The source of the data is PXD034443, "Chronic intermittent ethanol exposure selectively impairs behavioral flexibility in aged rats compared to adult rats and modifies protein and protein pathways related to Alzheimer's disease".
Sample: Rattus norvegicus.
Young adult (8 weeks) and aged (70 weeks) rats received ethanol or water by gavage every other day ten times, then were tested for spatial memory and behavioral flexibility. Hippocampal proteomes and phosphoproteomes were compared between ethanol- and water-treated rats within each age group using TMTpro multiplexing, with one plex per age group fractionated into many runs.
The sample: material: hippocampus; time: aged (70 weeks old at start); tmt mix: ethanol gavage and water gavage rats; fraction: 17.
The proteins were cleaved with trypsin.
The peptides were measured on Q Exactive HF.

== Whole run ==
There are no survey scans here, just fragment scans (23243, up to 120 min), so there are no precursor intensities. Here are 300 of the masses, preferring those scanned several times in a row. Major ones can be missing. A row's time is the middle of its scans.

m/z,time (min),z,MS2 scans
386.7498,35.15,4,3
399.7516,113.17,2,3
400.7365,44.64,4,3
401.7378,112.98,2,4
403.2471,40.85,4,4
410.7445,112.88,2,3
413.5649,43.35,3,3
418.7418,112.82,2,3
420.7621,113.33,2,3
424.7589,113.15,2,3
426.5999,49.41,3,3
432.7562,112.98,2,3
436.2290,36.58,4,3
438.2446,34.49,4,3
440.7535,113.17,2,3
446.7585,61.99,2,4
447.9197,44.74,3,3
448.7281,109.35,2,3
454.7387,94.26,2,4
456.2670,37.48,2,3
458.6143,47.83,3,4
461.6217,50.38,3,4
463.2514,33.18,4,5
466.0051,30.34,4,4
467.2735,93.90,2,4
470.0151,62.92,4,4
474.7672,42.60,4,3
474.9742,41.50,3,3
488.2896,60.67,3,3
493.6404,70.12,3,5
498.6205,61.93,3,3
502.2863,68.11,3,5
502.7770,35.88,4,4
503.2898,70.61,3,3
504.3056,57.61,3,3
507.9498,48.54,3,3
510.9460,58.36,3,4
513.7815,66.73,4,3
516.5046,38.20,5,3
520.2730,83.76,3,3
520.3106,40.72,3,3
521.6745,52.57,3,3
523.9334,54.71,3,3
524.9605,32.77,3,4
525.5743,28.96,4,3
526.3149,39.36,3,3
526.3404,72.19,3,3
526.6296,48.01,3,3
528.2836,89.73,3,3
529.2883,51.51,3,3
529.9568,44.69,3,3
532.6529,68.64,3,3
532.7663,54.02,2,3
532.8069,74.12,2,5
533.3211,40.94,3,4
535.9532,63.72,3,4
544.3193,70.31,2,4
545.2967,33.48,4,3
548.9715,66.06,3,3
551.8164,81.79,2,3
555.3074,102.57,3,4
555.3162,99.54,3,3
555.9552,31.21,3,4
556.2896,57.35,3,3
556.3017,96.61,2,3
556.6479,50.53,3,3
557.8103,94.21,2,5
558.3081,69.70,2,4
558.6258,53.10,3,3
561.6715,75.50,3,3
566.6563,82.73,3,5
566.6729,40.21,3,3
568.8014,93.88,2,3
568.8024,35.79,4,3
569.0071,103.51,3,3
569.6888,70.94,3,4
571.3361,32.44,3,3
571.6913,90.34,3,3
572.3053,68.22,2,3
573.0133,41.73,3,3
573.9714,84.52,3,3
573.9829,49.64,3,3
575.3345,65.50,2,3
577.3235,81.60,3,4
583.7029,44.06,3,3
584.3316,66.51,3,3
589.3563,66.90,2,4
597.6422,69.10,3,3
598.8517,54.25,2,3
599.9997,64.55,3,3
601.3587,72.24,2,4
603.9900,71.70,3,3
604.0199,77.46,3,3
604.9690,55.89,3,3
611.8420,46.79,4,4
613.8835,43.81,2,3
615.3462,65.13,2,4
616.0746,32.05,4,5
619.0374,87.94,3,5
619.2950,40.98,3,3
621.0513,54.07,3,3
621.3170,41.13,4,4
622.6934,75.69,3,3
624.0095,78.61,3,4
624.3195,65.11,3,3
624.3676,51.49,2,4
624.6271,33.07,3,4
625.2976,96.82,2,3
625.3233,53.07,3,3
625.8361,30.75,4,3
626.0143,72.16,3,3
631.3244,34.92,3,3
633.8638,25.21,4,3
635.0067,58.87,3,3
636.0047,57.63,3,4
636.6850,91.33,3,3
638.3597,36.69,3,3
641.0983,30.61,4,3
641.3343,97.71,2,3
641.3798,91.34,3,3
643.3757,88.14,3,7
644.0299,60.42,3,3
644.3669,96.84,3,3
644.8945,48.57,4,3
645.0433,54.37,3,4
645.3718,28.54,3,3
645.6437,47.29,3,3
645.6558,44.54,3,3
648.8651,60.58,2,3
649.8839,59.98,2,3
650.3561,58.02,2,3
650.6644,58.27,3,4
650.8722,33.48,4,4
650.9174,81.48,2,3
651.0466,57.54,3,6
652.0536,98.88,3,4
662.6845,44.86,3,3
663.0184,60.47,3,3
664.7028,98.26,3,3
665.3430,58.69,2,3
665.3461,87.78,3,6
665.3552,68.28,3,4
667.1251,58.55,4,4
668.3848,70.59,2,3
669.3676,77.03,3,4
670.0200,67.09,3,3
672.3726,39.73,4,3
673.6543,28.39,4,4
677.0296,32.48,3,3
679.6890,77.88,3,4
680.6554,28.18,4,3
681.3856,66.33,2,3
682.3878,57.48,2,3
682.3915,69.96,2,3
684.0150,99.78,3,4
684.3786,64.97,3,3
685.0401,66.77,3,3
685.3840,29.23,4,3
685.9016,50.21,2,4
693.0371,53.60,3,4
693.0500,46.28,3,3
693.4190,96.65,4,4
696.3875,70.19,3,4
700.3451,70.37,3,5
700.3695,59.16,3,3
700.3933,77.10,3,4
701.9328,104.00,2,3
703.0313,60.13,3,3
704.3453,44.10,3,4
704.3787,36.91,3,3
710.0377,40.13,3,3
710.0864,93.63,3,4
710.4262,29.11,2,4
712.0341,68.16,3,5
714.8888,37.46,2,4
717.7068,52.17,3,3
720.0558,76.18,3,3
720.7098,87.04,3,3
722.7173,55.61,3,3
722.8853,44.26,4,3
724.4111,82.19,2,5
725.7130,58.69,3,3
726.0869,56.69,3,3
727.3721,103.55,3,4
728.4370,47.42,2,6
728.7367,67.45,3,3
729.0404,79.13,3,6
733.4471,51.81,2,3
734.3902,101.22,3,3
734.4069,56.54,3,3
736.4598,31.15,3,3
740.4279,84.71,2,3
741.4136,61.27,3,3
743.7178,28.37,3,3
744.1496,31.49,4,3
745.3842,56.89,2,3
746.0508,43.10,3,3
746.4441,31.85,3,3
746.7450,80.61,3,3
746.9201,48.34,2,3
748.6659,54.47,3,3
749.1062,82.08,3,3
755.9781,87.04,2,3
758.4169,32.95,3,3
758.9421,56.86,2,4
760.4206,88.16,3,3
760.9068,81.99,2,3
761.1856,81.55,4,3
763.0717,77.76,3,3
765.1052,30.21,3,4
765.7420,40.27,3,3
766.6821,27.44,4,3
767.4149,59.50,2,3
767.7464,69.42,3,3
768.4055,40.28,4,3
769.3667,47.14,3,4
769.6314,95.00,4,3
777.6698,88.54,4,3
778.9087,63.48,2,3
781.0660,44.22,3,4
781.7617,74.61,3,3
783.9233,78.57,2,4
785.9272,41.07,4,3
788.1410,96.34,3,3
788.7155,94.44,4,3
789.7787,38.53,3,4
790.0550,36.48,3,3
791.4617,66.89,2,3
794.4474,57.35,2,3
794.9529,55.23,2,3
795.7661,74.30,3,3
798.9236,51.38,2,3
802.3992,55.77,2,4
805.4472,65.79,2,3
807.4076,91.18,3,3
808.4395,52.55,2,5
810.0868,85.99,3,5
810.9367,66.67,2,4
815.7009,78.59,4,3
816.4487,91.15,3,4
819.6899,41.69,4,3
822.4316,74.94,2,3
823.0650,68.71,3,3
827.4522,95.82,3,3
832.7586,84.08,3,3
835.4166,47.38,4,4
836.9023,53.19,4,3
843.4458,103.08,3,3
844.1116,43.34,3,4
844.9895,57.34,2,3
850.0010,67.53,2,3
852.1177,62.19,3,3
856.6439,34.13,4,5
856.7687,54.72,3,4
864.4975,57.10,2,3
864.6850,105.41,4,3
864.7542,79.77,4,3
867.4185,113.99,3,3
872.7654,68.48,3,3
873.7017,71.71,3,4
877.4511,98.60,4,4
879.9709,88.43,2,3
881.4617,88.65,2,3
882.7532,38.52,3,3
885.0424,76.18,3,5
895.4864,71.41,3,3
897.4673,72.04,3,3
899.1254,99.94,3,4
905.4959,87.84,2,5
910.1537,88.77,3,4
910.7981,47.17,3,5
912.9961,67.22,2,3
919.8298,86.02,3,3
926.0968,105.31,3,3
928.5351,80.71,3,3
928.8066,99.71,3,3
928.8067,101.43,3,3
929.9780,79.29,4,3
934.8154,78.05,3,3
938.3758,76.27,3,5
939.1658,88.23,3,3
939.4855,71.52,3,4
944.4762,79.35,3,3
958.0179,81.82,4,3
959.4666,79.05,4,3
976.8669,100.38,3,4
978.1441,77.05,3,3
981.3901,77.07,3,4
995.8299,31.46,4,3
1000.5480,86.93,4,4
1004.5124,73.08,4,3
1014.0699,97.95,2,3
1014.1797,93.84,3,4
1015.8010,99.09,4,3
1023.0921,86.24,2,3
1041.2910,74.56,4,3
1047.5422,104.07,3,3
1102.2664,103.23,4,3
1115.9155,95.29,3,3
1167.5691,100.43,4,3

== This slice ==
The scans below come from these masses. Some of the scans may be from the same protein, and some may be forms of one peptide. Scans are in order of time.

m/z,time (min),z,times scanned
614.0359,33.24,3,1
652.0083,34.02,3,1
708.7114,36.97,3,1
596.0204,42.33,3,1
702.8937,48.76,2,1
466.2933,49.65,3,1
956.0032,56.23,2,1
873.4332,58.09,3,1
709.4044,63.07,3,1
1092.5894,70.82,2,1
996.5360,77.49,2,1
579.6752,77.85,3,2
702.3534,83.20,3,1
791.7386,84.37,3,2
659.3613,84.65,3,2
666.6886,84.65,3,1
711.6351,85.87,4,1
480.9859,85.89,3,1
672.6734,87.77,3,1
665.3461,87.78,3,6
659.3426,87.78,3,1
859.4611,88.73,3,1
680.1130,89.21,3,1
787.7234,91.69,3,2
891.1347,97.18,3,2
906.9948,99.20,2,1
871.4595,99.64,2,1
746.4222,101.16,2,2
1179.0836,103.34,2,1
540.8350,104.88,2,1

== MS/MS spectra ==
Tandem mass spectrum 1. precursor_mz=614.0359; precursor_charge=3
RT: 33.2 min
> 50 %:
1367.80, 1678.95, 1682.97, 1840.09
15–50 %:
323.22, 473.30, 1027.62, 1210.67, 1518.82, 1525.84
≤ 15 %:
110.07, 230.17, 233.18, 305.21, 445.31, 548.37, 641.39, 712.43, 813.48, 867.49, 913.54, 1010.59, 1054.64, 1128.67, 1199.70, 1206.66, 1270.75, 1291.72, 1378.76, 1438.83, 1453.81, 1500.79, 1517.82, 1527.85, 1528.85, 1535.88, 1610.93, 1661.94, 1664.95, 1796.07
Explained peaks: y2 548.37, y6 1027.62, y7 1128.67, y8 1199.70, y9 1270.75, y10 1367.80, y11 1438.83, b2 473.30, b4 641.39, b5 712.43, b6 813.48, y5-NH3 913.54, y6-NH3 1010.59, a2 445.31, prec 1840.09, whole tag 305.21
Best match: [TMTpro]-PAPAATPPERPK[TMTpro]
Confidence in the match: 99%
Protein: SH3 and multiple ankyrin repeat domains protein 3 (Shank3, Q9JLU4)

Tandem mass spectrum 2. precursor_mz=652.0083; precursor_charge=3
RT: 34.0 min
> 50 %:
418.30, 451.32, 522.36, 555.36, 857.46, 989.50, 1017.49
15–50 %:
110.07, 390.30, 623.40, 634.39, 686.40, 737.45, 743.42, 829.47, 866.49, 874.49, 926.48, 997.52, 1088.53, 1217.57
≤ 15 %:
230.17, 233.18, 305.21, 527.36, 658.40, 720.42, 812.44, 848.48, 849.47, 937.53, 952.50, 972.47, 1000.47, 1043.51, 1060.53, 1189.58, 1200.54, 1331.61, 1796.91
Explained peaks: y1 451.32, y2 522.36, y3 623.40, y4 737.45, y5 866.49, y6 937.53, b1 418.30, b2 555.36, b3 686.40, b4 743.42, b5 857.46, b6 1017.49, b7 1088.53, b8 1217.57, b9 1331.61, y4-NH3 720.42, y5-H2O 848.48, y5-NH3 849.47, b6-NH3 1000.47, b8-NH3 1200.54, a1 390.30, a2 527.36, a3 658.40, a5 829.47, a6 989.50, a7 1060.53, a8 1189.58, imm. H 110.07, whole tag 305.21
Best match: [TMTpro]-IHMGNC[Carbamidomethyl]AENTAK[TMTpro]
Confidence in the match: 99%
Protein: Acetyl-CoA acetyltransferase, mitochondrial (Acat1, P17764)

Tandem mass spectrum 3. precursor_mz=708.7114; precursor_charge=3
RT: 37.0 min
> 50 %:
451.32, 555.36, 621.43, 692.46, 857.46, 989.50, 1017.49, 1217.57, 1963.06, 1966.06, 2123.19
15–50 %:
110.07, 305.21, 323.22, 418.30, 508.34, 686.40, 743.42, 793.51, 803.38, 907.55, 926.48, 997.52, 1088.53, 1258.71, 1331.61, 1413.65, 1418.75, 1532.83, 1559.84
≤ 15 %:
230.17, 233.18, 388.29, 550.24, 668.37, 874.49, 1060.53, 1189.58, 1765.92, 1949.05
Against scan 2, this peptide measures about 170.11 Da heavier. Recurring here: scan 2's b3, b4, b5, b6, b7, b8, b9 and y1. Shifted by that mass: that scan's y2 to 692.46 (y3 here), y3 to 793.51 (y4 here), y4 to 907.55 (y5 here).
Explained peaks: y1 451.32, y2 621.43, y3 692.46, y4 793.51, y5 907.55, b1 418.30, b2 555.36, b3 686.40, b4 743.42, b5 857.46, b6 1017.49, b7 1088.53, b8 1217.57, b9 1331.61, a6 989.50, a7 1060.53, a8 1189.58, imm. H 110.07, whole tag 305.21
Best match: [TMTpro]-IHMGNC[Carbamidomethyl]AENTAK[Acetyl]K[TMTpro]
Confidence in the match: 90%
Protein: Acetyl-CoA acetyltransferase, mitochondrial (Acat1, P17764)

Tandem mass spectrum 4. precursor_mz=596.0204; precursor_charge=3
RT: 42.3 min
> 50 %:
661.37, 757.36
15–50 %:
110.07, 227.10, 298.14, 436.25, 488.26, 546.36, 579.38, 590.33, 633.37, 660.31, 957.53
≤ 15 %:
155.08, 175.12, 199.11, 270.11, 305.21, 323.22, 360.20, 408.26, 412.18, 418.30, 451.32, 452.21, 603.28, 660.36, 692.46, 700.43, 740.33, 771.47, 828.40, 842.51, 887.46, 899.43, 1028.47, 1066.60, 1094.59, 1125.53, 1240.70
Explained peaks: y1 451.32, y3 579.38, y4 692.46, y10 1240.70, b1 418.30, b2 546.36, b4 700.43, b5 771.47, b6 842.51, b7 957.53, b8 1094.59, a8 1066.60, internal PGAAD 412.18, imm. H 110.07, whole tag 305.21
Best match: [TMTpro]-LQPGAADHIGAK[TMTpro]
Confidence in the match: 99%
Protein: Mitochondrial assembly of ribosomal large subunit 1 (Malsu1, D3ZZ37)

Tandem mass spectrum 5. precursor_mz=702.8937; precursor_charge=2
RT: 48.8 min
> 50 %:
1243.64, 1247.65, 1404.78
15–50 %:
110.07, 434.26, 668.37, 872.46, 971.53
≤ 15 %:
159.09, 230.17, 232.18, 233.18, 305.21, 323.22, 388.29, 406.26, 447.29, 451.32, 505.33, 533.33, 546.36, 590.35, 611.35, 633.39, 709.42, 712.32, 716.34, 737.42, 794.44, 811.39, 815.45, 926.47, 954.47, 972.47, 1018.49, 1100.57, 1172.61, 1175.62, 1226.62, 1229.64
Explained peaks: y1 451.32, y2 611.35, y3 668.37, y4 815.45, y5 872.46, y6 971.53, b1 434.26, b2 533.33, b3 590.35, b4 737.42, b5 794.44, b6 954.47, a1 406.26, a2 505.33, a4 709.42, a6 926.47, prec 1404.78, whole tag 305.21
Best match: [TMTpro]-EVGFGC[Carbamidomethyl]K[TMTpro]
Confidence in the match: 99%
Protein: Parkinson disease protein 7 homolog (Park7, O88767)

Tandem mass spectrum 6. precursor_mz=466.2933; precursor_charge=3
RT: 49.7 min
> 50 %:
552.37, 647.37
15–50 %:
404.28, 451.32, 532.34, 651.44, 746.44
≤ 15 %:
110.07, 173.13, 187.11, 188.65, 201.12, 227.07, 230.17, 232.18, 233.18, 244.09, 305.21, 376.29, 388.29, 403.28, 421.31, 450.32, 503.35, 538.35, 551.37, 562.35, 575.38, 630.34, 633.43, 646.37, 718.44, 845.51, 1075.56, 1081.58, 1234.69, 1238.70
Explained peaks: y1 451.32, y2 552.37, y3 651.44, b1 404.28, b2 532.34, b3 647.37, b4 746.44, b5 845.51, y3-H2O 633.43, b3-NH3 630.34, a1 376.29, a4 718.44, internal VT-CO 173.13, internal VT 201.12, internal QD 244.09, whole tag 305.21
Best match: [TMTpro]-VQDVVTK[TMTpro]
Confidence in the match: 99%
Protein: Heat shock protein 75 kDa, mitochondrial (Trap1, Q5XHZ0)

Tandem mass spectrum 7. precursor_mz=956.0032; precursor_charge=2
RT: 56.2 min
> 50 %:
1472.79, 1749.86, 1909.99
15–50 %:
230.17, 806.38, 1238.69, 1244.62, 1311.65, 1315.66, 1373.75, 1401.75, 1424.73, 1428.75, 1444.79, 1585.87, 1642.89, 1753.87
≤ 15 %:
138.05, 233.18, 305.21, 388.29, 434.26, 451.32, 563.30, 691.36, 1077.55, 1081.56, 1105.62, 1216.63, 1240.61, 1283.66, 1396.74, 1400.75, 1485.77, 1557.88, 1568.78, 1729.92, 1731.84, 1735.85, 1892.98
Explained peaks: y7 1105.62, b1 434.26, b2 563.30, b3 691.36, b4 806.38, b5 1238.69, b6 1401.75, b7 1472.79, b8 1585.87, b9 1642.89, b10 1729.92, a6 1373.75, a7 1444.79, a8 1557.88, whole tag 305.21
Best match: [TMTpro]-EEQDK[TMTpro]YAIGSY
Confidence in the match: 99%
Protein: Acetyl-CoA acetyltransferase, mitochondrial (Acat1, P17764)

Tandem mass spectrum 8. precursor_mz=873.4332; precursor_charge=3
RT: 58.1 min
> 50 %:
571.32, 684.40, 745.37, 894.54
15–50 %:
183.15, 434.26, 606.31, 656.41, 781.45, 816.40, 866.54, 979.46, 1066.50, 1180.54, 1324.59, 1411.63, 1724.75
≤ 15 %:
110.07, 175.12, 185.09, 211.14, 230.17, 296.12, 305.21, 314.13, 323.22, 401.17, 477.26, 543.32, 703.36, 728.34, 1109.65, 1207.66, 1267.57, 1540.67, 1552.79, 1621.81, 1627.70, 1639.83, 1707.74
Explained peaks: y1 175.12, y6 745.37, y7 816.40, y8 979.46, y9 1066.50, y10 1180.54, y11 1267.57, y12 1324.59, y13 1411.63, y14 1540.67, y15 1627.70, y16 1724.75, b1 434.26, b2 571.32, b3 684.40, b4 781.45, b5 894.54, b8 1207.66, b12 1552.79, b13 1639.83, y6-NH3 728.34, y16-NH3 1707.74, b13-H2O 1621.81, a2 543.32, a3 656.41, a5 866.54, internal LP-CO 183.15, internal PS 185.09, internal LP 211.14, internal PSE-H2O 296.12, internal PSE 314.13, internal PSES 401.17, imm. H 110.07, whole tag 305.21
Best match: [TMTpro]-EHLPLPSESGSNSYAPAC[Carbamidomethyl]LER
Confidence in the match: 99%
Protein: 5-hydroxytryptamine receptor 1A (Htr1a, P19327)

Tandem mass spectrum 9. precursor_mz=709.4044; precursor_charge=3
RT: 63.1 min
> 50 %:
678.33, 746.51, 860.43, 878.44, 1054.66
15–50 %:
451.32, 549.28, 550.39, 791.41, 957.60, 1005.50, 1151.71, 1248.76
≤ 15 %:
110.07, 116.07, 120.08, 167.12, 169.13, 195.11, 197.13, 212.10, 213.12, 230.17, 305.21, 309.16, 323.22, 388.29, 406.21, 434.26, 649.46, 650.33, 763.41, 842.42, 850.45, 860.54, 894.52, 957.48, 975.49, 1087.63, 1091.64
Explained peaks: y1 451.32, y2 550.39, y3 649.46, y4 746.51, y6 957.60, y7 1054.66, y8 1151.71, y9 1248.76, b1 434.26, b2 549.28, b3 678.33, b4 791.41, b5 878.44, b6 975.49, b5-H2O 860.43, b6-H2O 957.48, a3 650.33, a4 763.41, a5 850.45, internal PP-CO 167.12, internal PV-CO 169.13, internal PP 195.11, internal PV 197.13, internal PN 212.10, internal PPN 309.16, internal PPPN 406.21, whole tag 305.21
Best match: [TMTpro]-EDEISPPPPNPVVK[TMTpro]
Confidence in the match: 99%
Protein: cAMP-dependent protein kinase type I-alpha regulatory subunit (Prkar1a, P09456)

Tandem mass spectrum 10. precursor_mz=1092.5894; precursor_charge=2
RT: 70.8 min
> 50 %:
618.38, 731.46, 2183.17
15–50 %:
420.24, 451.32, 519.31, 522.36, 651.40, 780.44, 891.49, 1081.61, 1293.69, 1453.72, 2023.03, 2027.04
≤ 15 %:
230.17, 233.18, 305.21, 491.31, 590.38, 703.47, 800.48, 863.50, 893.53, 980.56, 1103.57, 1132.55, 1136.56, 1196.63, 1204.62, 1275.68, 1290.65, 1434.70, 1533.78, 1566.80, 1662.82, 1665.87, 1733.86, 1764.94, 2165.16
Explained peaks: y1 451.32, y2 522.36, y3 651.40, y4 780.44, y5 893.53, y6 980.56, y7 1081.61, y8 1196.63, y9 1293.69, y10 1453.72, y11 1566.80, y12 1665.87, y13 1764.94, b1 420.24, b2 519.31, b3 618.38, b4 731.46, b5 891.49, b7 1103.57, b8 1204.62, b11 1533.78, b12 1662.82, b13 1733.86, y9-H2O 1275.68, a2 491.31, a3 590.38, a4 703.47, a5 863.50, whole tag 305.21
Best match: [TMTpro]-DVVIC[Carbamidomethyl]PDTSLEEAK[TMTpro]
Confidence in the match: 99%
Protein: Parkinson disease protein 7 homolog (Park7, O88767)

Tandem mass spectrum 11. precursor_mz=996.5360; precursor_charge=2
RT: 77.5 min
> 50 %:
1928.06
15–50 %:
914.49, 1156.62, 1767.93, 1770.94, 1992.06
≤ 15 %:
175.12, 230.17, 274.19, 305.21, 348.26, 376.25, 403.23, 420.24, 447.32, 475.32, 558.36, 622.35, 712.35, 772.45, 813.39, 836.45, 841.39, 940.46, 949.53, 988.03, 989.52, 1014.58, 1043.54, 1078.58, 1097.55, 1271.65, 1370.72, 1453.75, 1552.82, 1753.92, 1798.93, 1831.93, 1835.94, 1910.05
Explained peaks: y1 175.12, y2 274.19, y3 403.23, y8 914.49, y9 1043.54, y10 1156.62, y11 1271.65, y12 1370.72, b1 376.25, b2 475.32, b3 622.35, b5 836.45, b6 949.53, b7 1078.58, y13-CH4SO 1453.75, y14-CH4SO 1552.82, b3-CH4SO 558.36, b5-CH4SO 772.45, b7-CH4SO 1014.58, a1 348.26, a2 447.32, prec-NH3++ 988.03, prec 1992.06, whole tag 305.21
Best match: [TMTpro]-AVM[Oxidation]VDLEPTVVDEVR
Confidence in the match: 99%
Protein: Tubulin alpha-8 chain (Tuba8, Q6AY56)

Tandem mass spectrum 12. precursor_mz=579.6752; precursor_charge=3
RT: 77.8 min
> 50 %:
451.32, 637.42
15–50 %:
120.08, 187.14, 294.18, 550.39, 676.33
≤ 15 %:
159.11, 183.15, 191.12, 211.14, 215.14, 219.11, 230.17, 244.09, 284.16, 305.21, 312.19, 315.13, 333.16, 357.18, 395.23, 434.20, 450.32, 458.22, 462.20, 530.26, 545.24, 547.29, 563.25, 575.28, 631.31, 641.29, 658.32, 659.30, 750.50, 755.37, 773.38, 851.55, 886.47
Explained peaks: y1 451.32, y2 550.39, y3 637.42, y4 750.50, y5 851.55, b2 219.11, b3 333.16, b4 462.20, b5 575.28, b6 676.33, b7 773.38, b8 886.47, b6-H2O 658.32, b6-NH3 659.30, b7-H2O 755.37, a2 191.12, a4 434.20, a5 547.29, internal PI-CO 183.15, internal IT-CO 187.14, internal PI 211.14, internal IT 215.14, internal NE 244.09, internal ITP-H2O 294.18, internal ITP 312.19, internal ANE 315.13, internal NEI 357.18, internal NEIT 458.22, imm. F 120.08, whole tag 305.21
Best match: FANEITPITISVK[TMTpro]
Confidence in the match: 99%
Protein: Acetyl-CoA acetyltransferase, mitochondrial (Acat1, P17764)

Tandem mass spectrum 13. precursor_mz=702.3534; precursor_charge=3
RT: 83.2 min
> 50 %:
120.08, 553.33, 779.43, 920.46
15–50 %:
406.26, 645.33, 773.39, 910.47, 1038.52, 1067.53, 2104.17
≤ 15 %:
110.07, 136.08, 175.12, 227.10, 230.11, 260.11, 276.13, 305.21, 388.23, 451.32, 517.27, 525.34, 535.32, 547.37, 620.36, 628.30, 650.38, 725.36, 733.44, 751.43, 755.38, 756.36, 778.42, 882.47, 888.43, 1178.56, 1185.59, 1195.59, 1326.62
Explained peaks: y1 175.12, y3 388.23, y4 517.27, y5 645.33, y6 773.39, y7 920.46, y8 1067.53, y9 1195.59, y10 1326.62, b1 406.26, b2 553.33, b3 650.38, b4 779.43, b5 910.47, b6 1038.52, b7 1185.59, y5-NH3 628.30, y6-H2O 755.38, y6-NH3 756.36, y9-NH3 1178.56, b2-H2O 535.32, a2 525.34, a4 751.43, a5 882.47, internal PE 227.10, internal MQ 260.11, internal QF 276.13, imm. F 120.08, whole tag 305.21
Best match: [TMTpro]-TFPEMQFFQQENVR
Confidence in the match: 99%
Protein: TBC1 domain family member 5 (Tbc1d5, A0A0G2K712)

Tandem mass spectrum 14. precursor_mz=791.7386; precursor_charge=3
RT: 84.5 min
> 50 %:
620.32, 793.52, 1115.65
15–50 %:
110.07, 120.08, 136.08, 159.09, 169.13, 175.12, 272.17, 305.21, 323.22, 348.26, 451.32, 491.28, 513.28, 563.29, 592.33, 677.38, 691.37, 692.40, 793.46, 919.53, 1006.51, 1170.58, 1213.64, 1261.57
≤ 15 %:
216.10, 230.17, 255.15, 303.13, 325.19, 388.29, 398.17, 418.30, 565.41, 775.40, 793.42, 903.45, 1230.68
Explained peaks: y1 175.12, y2 272.17, y5 563.29, b2 491.28, b3 620.32, y2-NH3 255.15, a3 592.33, internal PVQ 325.19, internal PGQD 398.17, imm. F 120.08, whole tag 305.21
Best match: [TMTpro]-GEEPGQDQDPVQLLSGFPR
Confidence in the match: 90%
Protein: UBX domain-containing protein 1 (Ubxn1, Q499N6)

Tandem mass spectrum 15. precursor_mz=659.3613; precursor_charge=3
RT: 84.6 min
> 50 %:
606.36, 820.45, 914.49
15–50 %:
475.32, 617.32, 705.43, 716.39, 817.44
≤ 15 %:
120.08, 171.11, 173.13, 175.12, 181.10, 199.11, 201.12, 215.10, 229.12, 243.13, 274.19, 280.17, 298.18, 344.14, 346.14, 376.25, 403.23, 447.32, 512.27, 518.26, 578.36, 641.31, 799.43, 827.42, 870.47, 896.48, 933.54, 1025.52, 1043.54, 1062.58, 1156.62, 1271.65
Against scan 11, this peptide measures about 16.00 Da lighter. Recurring here: that scan's b2, y1, y2, y3, y8, y9, y10 and y11. Shifted by that mass: that scan's b3 to 606.36, b5 to 820.45, b6 to 933.54, b7 to 1062.58.
Explained peaks: y1 175.12, y2 274.19, y3 403.23, y4 518.26, y5 617.32, y6 716.39, y7 817.44, y8 914.49, y9 1043.54, y10 1156.62, y11 1271.65, b1 376.25, b2 475.32, b3 606.36, b4 705.43, b5 820.45, b6 933.54, b7 1062.58, y7-H2O 799.43, y8-H2O 896.48, y9-H2O 1025.52, a2 447.32, a3 578.36, internal PT-CO 171.11, internal TV-CO 173.13, internal PT-H2O 181.10, internal PT 199.11, internal TV 201.12, internal VD 215.10, internal DL 229.12, internal LE 243.13, internal PTV-H2O 280.17, internal PTV 298.18, internal VDE 344.14, internal MVD 346.14, internal PTVVD 512.27, internal PTVVDE 641.31
Best match: [TMTpro]-AVMVDLEPTVVDEVR
Confidence in the match: 99%
Protein: Tubulin alpha-8 chain (Tuba8, Q6AY56)

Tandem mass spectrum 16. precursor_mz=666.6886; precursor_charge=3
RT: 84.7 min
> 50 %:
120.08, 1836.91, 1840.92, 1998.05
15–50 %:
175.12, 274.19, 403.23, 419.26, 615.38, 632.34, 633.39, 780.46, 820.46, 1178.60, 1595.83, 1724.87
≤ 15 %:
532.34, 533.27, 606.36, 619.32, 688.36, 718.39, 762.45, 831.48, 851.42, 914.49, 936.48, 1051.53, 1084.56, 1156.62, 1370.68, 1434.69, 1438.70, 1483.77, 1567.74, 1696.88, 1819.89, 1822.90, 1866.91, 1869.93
Compared with scan 15, this peptide measures about 21.98 Da heavier. Recurring here: scan 15's b3, b5, y1, y2, y3 and y8. Moved by the same mass: scan 15's b7 to 1084.56, y10 to 1178.60.
Explained peaks: y1 175.12, y2 274.19, y3 403.23, y8 914.49, y10 1178.60, b3 606.36, b5 820.46, b7 1084.56, b12 1595.83, b13 1724.87, a13 1696.88, prec 1998.05
Best match: [TMTpro]-AVMVDLEPTVVDEVR and a sodium ion in place of a proton (+21.982 Da), position not fixed by the fragments
Confidence in the match: 90%
Protein: Tubulin alpha-8 chain (Tuba8, Q6AY56)

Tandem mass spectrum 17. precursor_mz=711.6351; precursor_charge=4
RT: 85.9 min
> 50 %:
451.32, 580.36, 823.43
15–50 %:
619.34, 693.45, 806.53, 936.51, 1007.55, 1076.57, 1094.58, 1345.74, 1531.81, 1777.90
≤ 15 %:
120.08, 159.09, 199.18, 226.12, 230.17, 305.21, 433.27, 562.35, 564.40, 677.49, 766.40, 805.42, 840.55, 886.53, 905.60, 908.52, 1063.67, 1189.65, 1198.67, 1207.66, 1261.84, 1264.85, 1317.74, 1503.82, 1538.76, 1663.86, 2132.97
Explained peaks: y1 451.32, y2 580.36, y3 693.45, y4 806.53, y5 905.60, y7 1063.67, b1 433.27, b3 619.34, b4 766.40, b5 823.43, b6 936.51, b7 1007.55, b8 1094.58, b9 1207.66, b12 1538.76, y2-H2O 562.35, b5-H2O 805.42, b8-H2O 1076.57, b9-H2O 1189.65, a6 908.52, imm. F 120.08, whole tag 305.21
Best match: [TMTpro]-QGEFGLASIC[Carbamidomethyl]NGGGGASAVLIEK[TMTpro]
Confidence in the match: 99%
Protein: Acetyl-CoA acetyltransferase, mitochondrial (Acat1, P17764)

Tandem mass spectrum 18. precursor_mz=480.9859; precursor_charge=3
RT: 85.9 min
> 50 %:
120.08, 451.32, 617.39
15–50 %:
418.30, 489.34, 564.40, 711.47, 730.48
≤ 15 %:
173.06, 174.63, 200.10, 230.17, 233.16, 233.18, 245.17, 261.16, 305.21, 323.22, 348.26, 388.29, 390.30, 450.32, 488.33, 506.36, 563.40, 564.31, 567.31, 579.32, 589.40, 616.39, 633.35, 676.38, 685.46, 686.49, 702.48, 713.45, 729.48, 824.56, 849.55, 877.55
Explained peaks: y1 451.32, y2 564.40, y3 711.47, y4 824.56, b1 418.30, b2 489.34, b3 617.39, b4 730.48, b5 877.55, b4-NH3 713.45, a1 390.30, a3 589.40, a4 702.48, a5 849.55, internal AQ 200.10, internal LF-CO 233.16, internal LF 261.16, imm. F 120.08, whole tag 305.21
Best match: [TMTpro]-LAQLFIK[TMTpro]
Confidence in the match: 99%
Protein: Kalirin (Kalrn, P97924) (or a close relative)

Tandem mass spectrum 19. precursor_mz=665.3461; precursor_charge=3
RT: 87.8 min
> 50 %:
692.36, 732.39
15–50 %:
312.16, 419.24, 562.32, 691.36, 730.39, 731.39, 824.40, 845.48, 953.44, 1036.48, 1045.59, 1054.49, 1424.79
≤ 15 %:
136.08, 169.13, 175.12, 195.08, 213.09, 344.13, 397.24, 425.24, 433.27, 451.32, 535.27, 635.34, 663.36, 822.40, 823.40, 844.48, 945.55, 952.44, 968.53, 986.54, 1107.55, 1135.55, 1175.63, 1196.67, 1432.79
Explained peaks: y1 175.12, y3 419.24, y6 730.39, b2 433.27, b3 562.32, b4 691.36, b5 822.40, a4 663.36
Best match: [TMTpro]-GAEEMETVIPVDIMR
Confidence in the match: 99%
Protein: Parkinson disease protein 7 homolog (Park7, O88767)

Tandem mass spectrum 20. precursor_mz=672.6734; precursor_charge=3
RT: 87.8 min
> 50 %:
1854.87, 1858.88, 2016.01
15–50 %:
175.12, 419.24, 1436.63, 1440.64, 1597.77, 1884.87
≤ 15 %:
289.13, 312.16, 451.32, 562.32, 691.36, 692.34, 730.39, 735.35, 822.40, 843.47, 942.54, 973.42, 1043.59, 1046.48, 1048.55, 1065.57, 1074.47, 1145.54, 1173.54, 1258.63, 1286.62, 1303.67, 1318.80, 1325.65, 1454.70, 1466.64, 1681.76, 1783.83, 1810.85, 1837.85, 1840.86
Against scan 19, the neutral mass is about 21.98 Da heavier. The peaks in common include scan 19's b3, b4, b5, y1, y3 and y6.
Explained peaks: y1 175.12, y3 419.24, y6 730.39, y7 843.47, y8 942.54, y9 1043.59, y11 1325.65, y12 1454.70, b3 562.32, b4 691.36, b5 822.40, b6 973.42, b7 1074.47, b8 1173.54, b9 1286.62, b12 1597.77, y2-NH3 289.13, a7 1046.48, a8 1145.54, a9 1258.63, prec 2016.01, internal PVD 312.16
Best match: [TMTpro]-GAEEMETVIPVDIMR with a sodium ion in place of a proton (+21.982 Da) (unlocalised)
Confidence in the match: 90%
Protein: Parkinson disease protein 7 homolog (Park7, O88767)

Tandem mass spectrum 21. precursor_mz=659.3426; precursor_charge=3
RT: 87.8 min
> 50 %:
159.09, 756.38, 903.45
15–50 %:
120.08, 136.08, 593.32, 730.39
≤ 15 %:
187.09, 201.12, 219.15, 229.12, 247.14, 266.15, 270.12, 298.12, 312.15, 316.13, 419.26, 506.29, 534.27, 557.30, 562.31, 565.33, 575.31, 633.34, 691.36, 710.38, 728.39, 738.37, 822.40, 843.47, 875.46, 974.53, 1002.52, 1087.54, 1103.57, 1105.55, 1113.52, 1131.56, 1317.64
Explained peaks: y4 534.27, y5 633.34, y6 730.39, y7 843.47, b3 562.31, b4 691.36, b5 822.40
Best match: [TMTpro]-GAEEMET[Dehydrated]VIPVDIMR
Confidence in the match: 25%
Other candidates: [TMTpro]-GAEEME[Dehydrated]TVIPVDIMR (15%)
Too few site-determining ions to place the modification firmly.
Protein: Parkinson disease protein 7 homolog (Park7, O88767), if the peptide is right

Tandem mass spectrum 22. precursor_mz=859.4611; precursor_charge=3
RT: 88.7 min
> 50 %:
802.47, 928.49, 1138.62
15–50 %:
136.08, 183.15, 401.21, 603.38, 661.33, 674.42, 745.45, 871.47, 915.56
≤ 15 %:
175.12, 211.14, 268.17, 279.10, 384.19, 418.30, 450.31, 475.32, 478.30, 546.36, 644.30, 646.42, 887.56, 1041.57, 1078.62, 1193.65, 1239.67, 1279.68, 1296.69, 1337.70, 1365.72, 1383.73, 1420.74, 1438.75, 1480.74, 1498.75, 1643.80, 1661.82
Explained peaks: y1 175.12, y3 401.21, y5 661.33, y7 871.47, y8 928.49, y9 1041.57, y10 1138.62, y11 1239.67, y12 1296.69, y13 1383.73, y14 1498.75, y15 1661.82, b1 418.30, b2 475.32, b3 546.36, b4 603.38, b5 674.42, b6 745.45, b7 802.47, b8 915.56, b9 1078.62, b10 1193.65, b12 1337.70, b13 1438.75, y3-NH3 384.19, y5-NH3 644.30, y13-H2O 1365.72, y14-H2O 1480.74, y15-H2O 1643.80, b13-H2O 1420.74, a5 646.42, a8 887.56, internal PL-CO 183.15, internal PL 211.14, internal PLG 268.17, internal YD 279.10, internal PLGPL 478.30, imm. Y 136.08
Best match: [TMTpro]-LGAGAAGLYDSGTPLGPLPYPER
Confidence in the match: 99%
Protein: SH3 and multiple ankyrin repeat domains protein 3 (Shank3, Q9JLU4)

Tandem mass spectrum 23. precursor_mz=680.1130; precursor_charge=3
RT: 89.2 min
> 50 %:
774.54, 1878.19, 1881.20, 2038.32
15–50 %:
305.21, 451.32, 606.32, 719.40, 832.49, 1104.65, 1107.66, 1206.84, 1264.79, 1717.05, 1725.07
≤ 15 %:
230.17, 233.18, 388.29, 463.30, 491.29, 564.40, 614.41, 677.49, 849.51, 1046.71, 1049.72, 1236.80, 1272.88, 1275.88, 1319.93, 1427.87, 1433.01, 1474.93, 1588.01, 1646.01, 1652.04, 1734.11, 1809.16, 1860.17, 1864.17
Explained peaks: y1 451.32, y2 564.40, y3 677.49, y4 774.54, y5 1206.84, y6 1319.93, y7 1433.01, b1 491.29, b2 606.32, b3 719.40, b4 832.49, b5 1264.79, b7 1474.93, b8 1588.01, a1 463.30, a5 1236.80, prec 2038.32, whole tag 305.21
Best match: [TMTpro]-WDLIK[TMTpro]PLLK[TMTpro]
Confidence in the match: 99%
Protein: Kalirin (Kalrn, P97924)

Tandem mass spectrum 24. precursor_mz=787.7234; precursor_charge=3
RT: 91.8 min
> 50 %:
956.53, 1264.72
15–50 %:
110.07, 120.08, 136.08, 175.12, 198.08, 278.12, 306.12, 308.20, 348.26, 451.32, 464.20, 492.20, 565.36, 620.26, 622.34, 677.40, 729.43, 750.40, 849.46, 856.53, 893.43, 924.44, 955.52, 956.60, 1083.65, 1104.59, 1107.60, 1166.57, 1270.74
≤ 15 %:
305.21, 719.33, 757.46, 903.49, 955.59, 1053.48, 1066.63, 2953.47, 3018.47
Explained peaks: y1 175.12, y7 924.44, y8 1053.48, y9 1166.57, b3 622.34, b4 750.40, b5 849.46, imm. Y 136.08, whole tag 305.21
Best match: [TMTpro]-TSEQVC[Carbamidomethyl]SVLESLEQEYR
Confidence in the match: 90%
Protein: Kalirin (Kalrn, P97924)

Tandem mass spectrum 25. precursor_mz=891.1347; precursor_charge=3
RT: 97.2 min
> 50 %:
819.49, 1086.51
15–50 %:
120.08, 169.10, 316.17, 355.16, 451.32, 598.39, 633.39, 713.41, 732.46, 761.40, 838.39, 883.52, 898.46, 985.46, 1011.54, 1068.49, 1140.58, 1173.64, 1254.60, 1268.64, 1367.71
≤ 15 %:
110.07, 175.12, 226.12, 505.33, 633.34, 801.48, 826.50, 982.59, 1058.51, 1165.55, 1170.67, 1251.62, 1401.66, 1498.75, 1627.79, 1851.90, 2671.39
Explained peaks: no ion series assigned
Best match: unidentified

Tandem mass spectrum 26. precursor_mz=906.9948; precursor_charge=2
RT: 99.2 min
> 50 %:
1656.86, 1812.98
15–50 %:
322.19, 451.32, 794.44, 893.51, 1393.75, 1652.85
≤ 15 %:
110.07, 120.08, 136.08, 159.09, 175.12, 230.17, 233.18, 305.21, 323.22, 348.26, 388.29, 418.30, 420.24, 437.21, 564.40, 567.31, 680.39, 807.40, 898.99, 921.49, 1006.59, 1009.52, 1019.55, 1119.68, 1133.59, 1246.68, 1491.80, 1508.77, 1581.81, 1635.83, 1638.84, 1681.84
Explained peaks: y1 175.12, y2 322.19, y3 437.21, y6 807.40, y8 1019.55, y9 1133.59, y10 1246.68, y11 1393.75, b1 420.24, b2 567.31, b3 680.39, b4 794.44, b5 893.51, b6 1006.59, b7 1119.68, b10 1491.80, prec 1812.98, imm. F 120.08, whole tag 305.21
Best match: [TMTpro]-DFINVILQEDFR
Confidence in the match: 99%
Protein: Kalirin (Kalrn, P97924)

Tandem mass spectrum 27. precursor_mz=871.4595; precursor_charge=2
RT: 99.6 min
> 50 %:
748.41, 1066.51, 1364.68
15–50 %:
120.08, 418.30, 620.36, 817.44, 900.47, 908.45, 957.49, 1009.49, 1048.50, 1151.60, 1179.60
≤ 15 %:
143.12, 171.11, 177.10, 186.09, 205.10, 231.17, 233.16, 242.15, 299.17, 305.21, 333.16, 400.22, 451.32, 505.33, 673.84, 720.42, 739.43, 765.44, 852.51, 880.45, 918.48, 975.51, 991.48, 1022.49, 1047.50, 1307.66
Explained peaks: y2 231.17, b1 418.30, b2 505.33, b3 620.36, b4 748.41, b5 908.45, b6 1009.49, b7 1066.51, b8 1179.60, b9 1307.66, b10 1364.68, b6-H2O 991.48, b7-H2O 1048.50, a4 720.42, a5 880.45, a8 1151.60, internal GL-CO 143.12, internal GL 171.11, internal GF-CO 177.10, internal QG 186.09, internal GF 205.10, internal LQ 242.15, internal GLQ 299.17, internal QGF 333.16, internal TGLQ 400.22, imm. F 120.08, whole tag 305.21
Best match: [TMTpro]-LSDQC[Carbamidomethyl]TGLQGFLV
Confidence in the match: 99%
Protein: Tubulin alpha-4A chain (Tuba4a, Q5XIF6)

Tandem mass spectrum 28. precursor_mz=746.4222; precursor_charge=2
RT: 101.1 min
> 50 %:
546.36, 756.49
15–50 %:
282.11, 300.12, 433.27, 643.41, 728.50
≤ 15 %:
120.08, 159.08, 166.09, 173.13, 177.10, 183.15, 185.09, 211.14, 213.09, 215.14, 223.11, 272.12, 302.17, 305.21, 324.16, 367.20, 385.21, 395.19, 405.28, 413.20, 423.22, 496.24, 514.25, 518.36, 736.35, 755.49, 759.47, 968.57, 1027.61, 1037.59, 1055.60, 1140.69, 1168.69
Explained peaks: y1 166.09, y2 223.11, y3 324.16, y7 736.35, b1 433.27, b2 546.36, b3 643.41, b4 756.49, b6 968.57, b7 1055.60, b8 1168.69, b7-H2O 1037.59, a1 405.28, a2 518.36, a4 728.50, a7 1027.61, a8 1140.69, internal TG 159.08, internal LP-CO 183.15, internal PD-CO 185.09, internal LP 211.14, internal PD 213.09, internal IT 215.14, internal PDS-H2O 282.11, internal PDS 300.12, internal SIT 302.17, internal LPDS 413.20, internal PLPD 423.22, internal PDSIT 514.25, imm. F 120.08, whole tag 305.21
Best match: [TMTpro]-QLPLPDSITGF
Confidence in the match: 99%
Protein: CDGSH iron-sulfur domain-containing protein 2 (Cisd2, A0ABK0LB68)

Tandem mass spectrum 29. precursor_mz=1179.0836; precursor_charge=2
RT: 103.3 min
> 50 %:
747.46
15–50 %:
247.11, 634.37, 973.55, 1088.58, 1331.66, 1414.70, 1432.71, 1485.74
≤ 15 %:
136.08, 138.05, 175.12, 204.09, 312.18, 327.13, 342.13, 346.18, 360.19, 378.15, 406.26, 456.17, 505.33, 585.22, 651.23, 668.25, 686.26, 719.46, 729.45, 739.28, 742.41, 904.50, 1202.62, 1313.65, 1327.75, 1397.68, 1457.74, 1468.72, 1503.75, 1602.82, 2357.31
Explained peaks: y2 247.11, y3 378.15, b1 406.26, b2 505.33, b3 634.37, b4 747.46, b6 973.55, b7 1088.58, b8 1202.62, b9 1331.66, b10 1432.71, b11 1503.75, b12 1602.82, b4-H2O 729.45, b9-H2O 1313.65, b10-H2O 1414.70, b11-H2O 1485.74, a4 719.46, internal PED 342.13, internal PEDN 456.17, internal PEDNE 585.22, internal PEDNET 686.26, imm. Y 136.08
Best match: [TMTpro]-TVELPEDNETAVYTLMPM
Confidence in the match: 99%
Protein: E3 ubiquitin-protein ligase HACE1 (Hace1, D3ZBM7)

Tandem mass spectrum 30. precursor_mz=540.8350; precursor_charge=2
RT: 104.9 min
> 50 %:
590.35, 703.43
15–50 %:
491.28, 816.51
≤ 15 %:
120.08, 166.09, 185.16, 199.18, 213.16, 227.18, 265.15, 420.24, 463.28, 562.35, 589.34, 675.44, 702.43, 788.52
Explained peaks: y1 166.09, y2 265.15, b1 420.24, b2 491.28, b3 590.35, b4 703.43, b5 816.51, a2 463.28, a3 562.35, a4 675.44, a5 788.52, internal VL-CO 185.16, internal LL-CO 199.18, internal VL 213.16, internal LL 227.18, imm. F 120.08
Best match: [TMTpro]-DAVLLVF
Confidence in the match: 99%
Protein: ADP-ribosylation factor 1 (Arf1, P84079) (or a close relative)

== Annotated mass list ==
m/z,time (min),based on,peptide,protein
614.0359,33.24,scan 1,[TMTpro]-PAPAATPPERPK[TMTpro],Shank3
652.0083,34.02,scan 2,[TMTpro]-IHMGNC[Carbamidomethyl]AENTAK[TMTpro],Acat1
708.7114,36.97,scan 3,[TMTpro]-IHMGNC[Carbamidomethyl]AENTAK[Acetyl]K[TMTpro],Acat1
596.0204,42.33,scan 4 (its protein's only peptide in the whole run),[TMTpro]-LQPGAADHIGAK[TMTpro],Malsu1 (rests on one peptide)
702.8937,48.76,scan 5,[TMTpro]-EVGFGC[Carbamidomethyl]K[TMTpro],Park7
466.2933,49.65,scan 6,[TMTpro]-VQDVVTK[TMTpro],Trap1
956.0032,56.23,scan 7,[TMTpro]-EEQDK[TMTpro]YAIGSY,Acat1
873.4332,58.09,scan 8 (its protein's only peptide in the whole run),[TMTpro]-EHLPLPSESGSNSYAPAC[Carbamidomethyl]LER,Htr1a (rests on one peptide)
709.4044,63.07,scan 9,[TMTpro]-EDEISPPPPNPVVK[TMTpro],Prkar1a
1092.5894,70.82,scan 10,[TMTpro]-DVVIC[Carbamidomethyl]PDTSLEEAK[TMTpro],Park7
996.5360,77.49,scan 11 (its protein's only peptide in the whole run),[TMTpro]-AVM[Oxidation]VDLEPTVVDEVR,Tuba8 (rests on one peptide)
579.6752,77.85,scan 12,FANEITPITISVK[TMTpro],Acat1
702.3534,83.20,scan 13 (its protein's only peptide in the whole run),[TMTpro]-TFPEMQFFQQENVR,Tbc1d5 (rests on one peptide)
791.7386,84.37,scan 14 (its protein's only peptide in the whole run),[TMTpro]-GEEPGQDQDPVQLLSGFPR,Ubxn1 (rests on one peptide)
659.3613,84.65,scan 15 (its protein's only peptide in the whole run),[TMTpro]-AVMVDLEPTVVDEVR,Tuba8 (rests on one peptide)
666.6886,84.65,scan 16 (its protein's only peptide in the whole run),"[TMTpro]-AVMVDLEPTVVDEVR and a sodium ion in place of a proton (+21.982 Da), position not fixed by the fragments",Tuba8 (rests on one peptide)
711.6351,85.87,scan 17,[TMTpro]-QGEFGLASIC[Carbamidomethyl]NGGGGASAVLIEK[TMTpro],Acat1
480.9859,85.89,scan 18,[TMTpro]-LAQLFIK[TMTpro],Kalrn (or a close relative)
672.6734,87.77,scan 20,"[TMTpro]-GAEEMETVIPVDIMR, carrying a sodium ion in place of a proton (+21.982 Da) at an undetermined site",Park7
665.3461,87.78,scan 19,[TMTpro]-GAEEMETVIPVDIMR,Park7
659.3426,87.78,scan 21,[TMTpro]-GAEEMET[Dehydrated]VIPVDIMR (only a guess),"Park7, if the peptide is right"
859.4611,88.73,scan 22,[TMTpro]-LGAGAAGLYDSGTPLGPLPYPER,Shank3
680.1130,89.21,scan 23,[TMTpro]-WDLIK[TMTpro]PLLK[TMTpro],Kalrn
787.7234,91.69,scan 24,[TMTpro]-TSEQVC[Carbamidomethyl]SVLESLEQEYR,Kalrn
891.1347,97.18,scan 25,not assigned,-
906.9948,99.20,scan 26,[TMTpro]-DFINVILQEDFR,Kalrn
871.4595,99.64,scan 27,[TMTpro]-LSDQC[Carbamidomethyl]TGLQGFLV,Tuba4a
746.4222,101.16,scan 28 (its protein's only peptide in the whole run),[TMTpro]-QLPLPDSITGF,Cisd2 (rests on one peptide)
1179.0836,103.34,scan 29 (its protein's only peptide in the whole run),[TMTpro]-TVELPEDNETAVYTLMPM,Hace1 (rests on one peptide)
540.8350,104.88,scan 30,[TMTpro]-DAVLLVF,Arf1 (or a close relative)

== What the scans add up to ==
- Scans 1 and 22: 2 peptides of SH3 and multiple ankyrin repeat domains protein 3 (Shank3, Q9JLU4). These scans cover residues 863-885 and 908-919 of its 1740 residues.
- Scans 2, 3, 7, 12 and 17: 5 peptides of Acetyl-CoA acetyltransferase, mitochondrial (Acat1, P17764). These scans cover residues 188-200, 206-216, 228-240 and 401-423 of its 424 residues.
- Scans 5, 10, 19 and 20: 3 peptides of Parkinson disease protein 7 homolog (Park7, O88767). These scans cover residues 13-27, 49-62 and 116-122 of its 189 residues. Scan 21 may belong here too.
- Scans 18, 23, 24 and 26: 4 peptides of Kalirin (Kalrn, P97924). These scans cover residues 87-95, 984-1000, 1976-1982 and 2886-2897 of its 2959 residues. 1 of the peptides could also come from a close relative.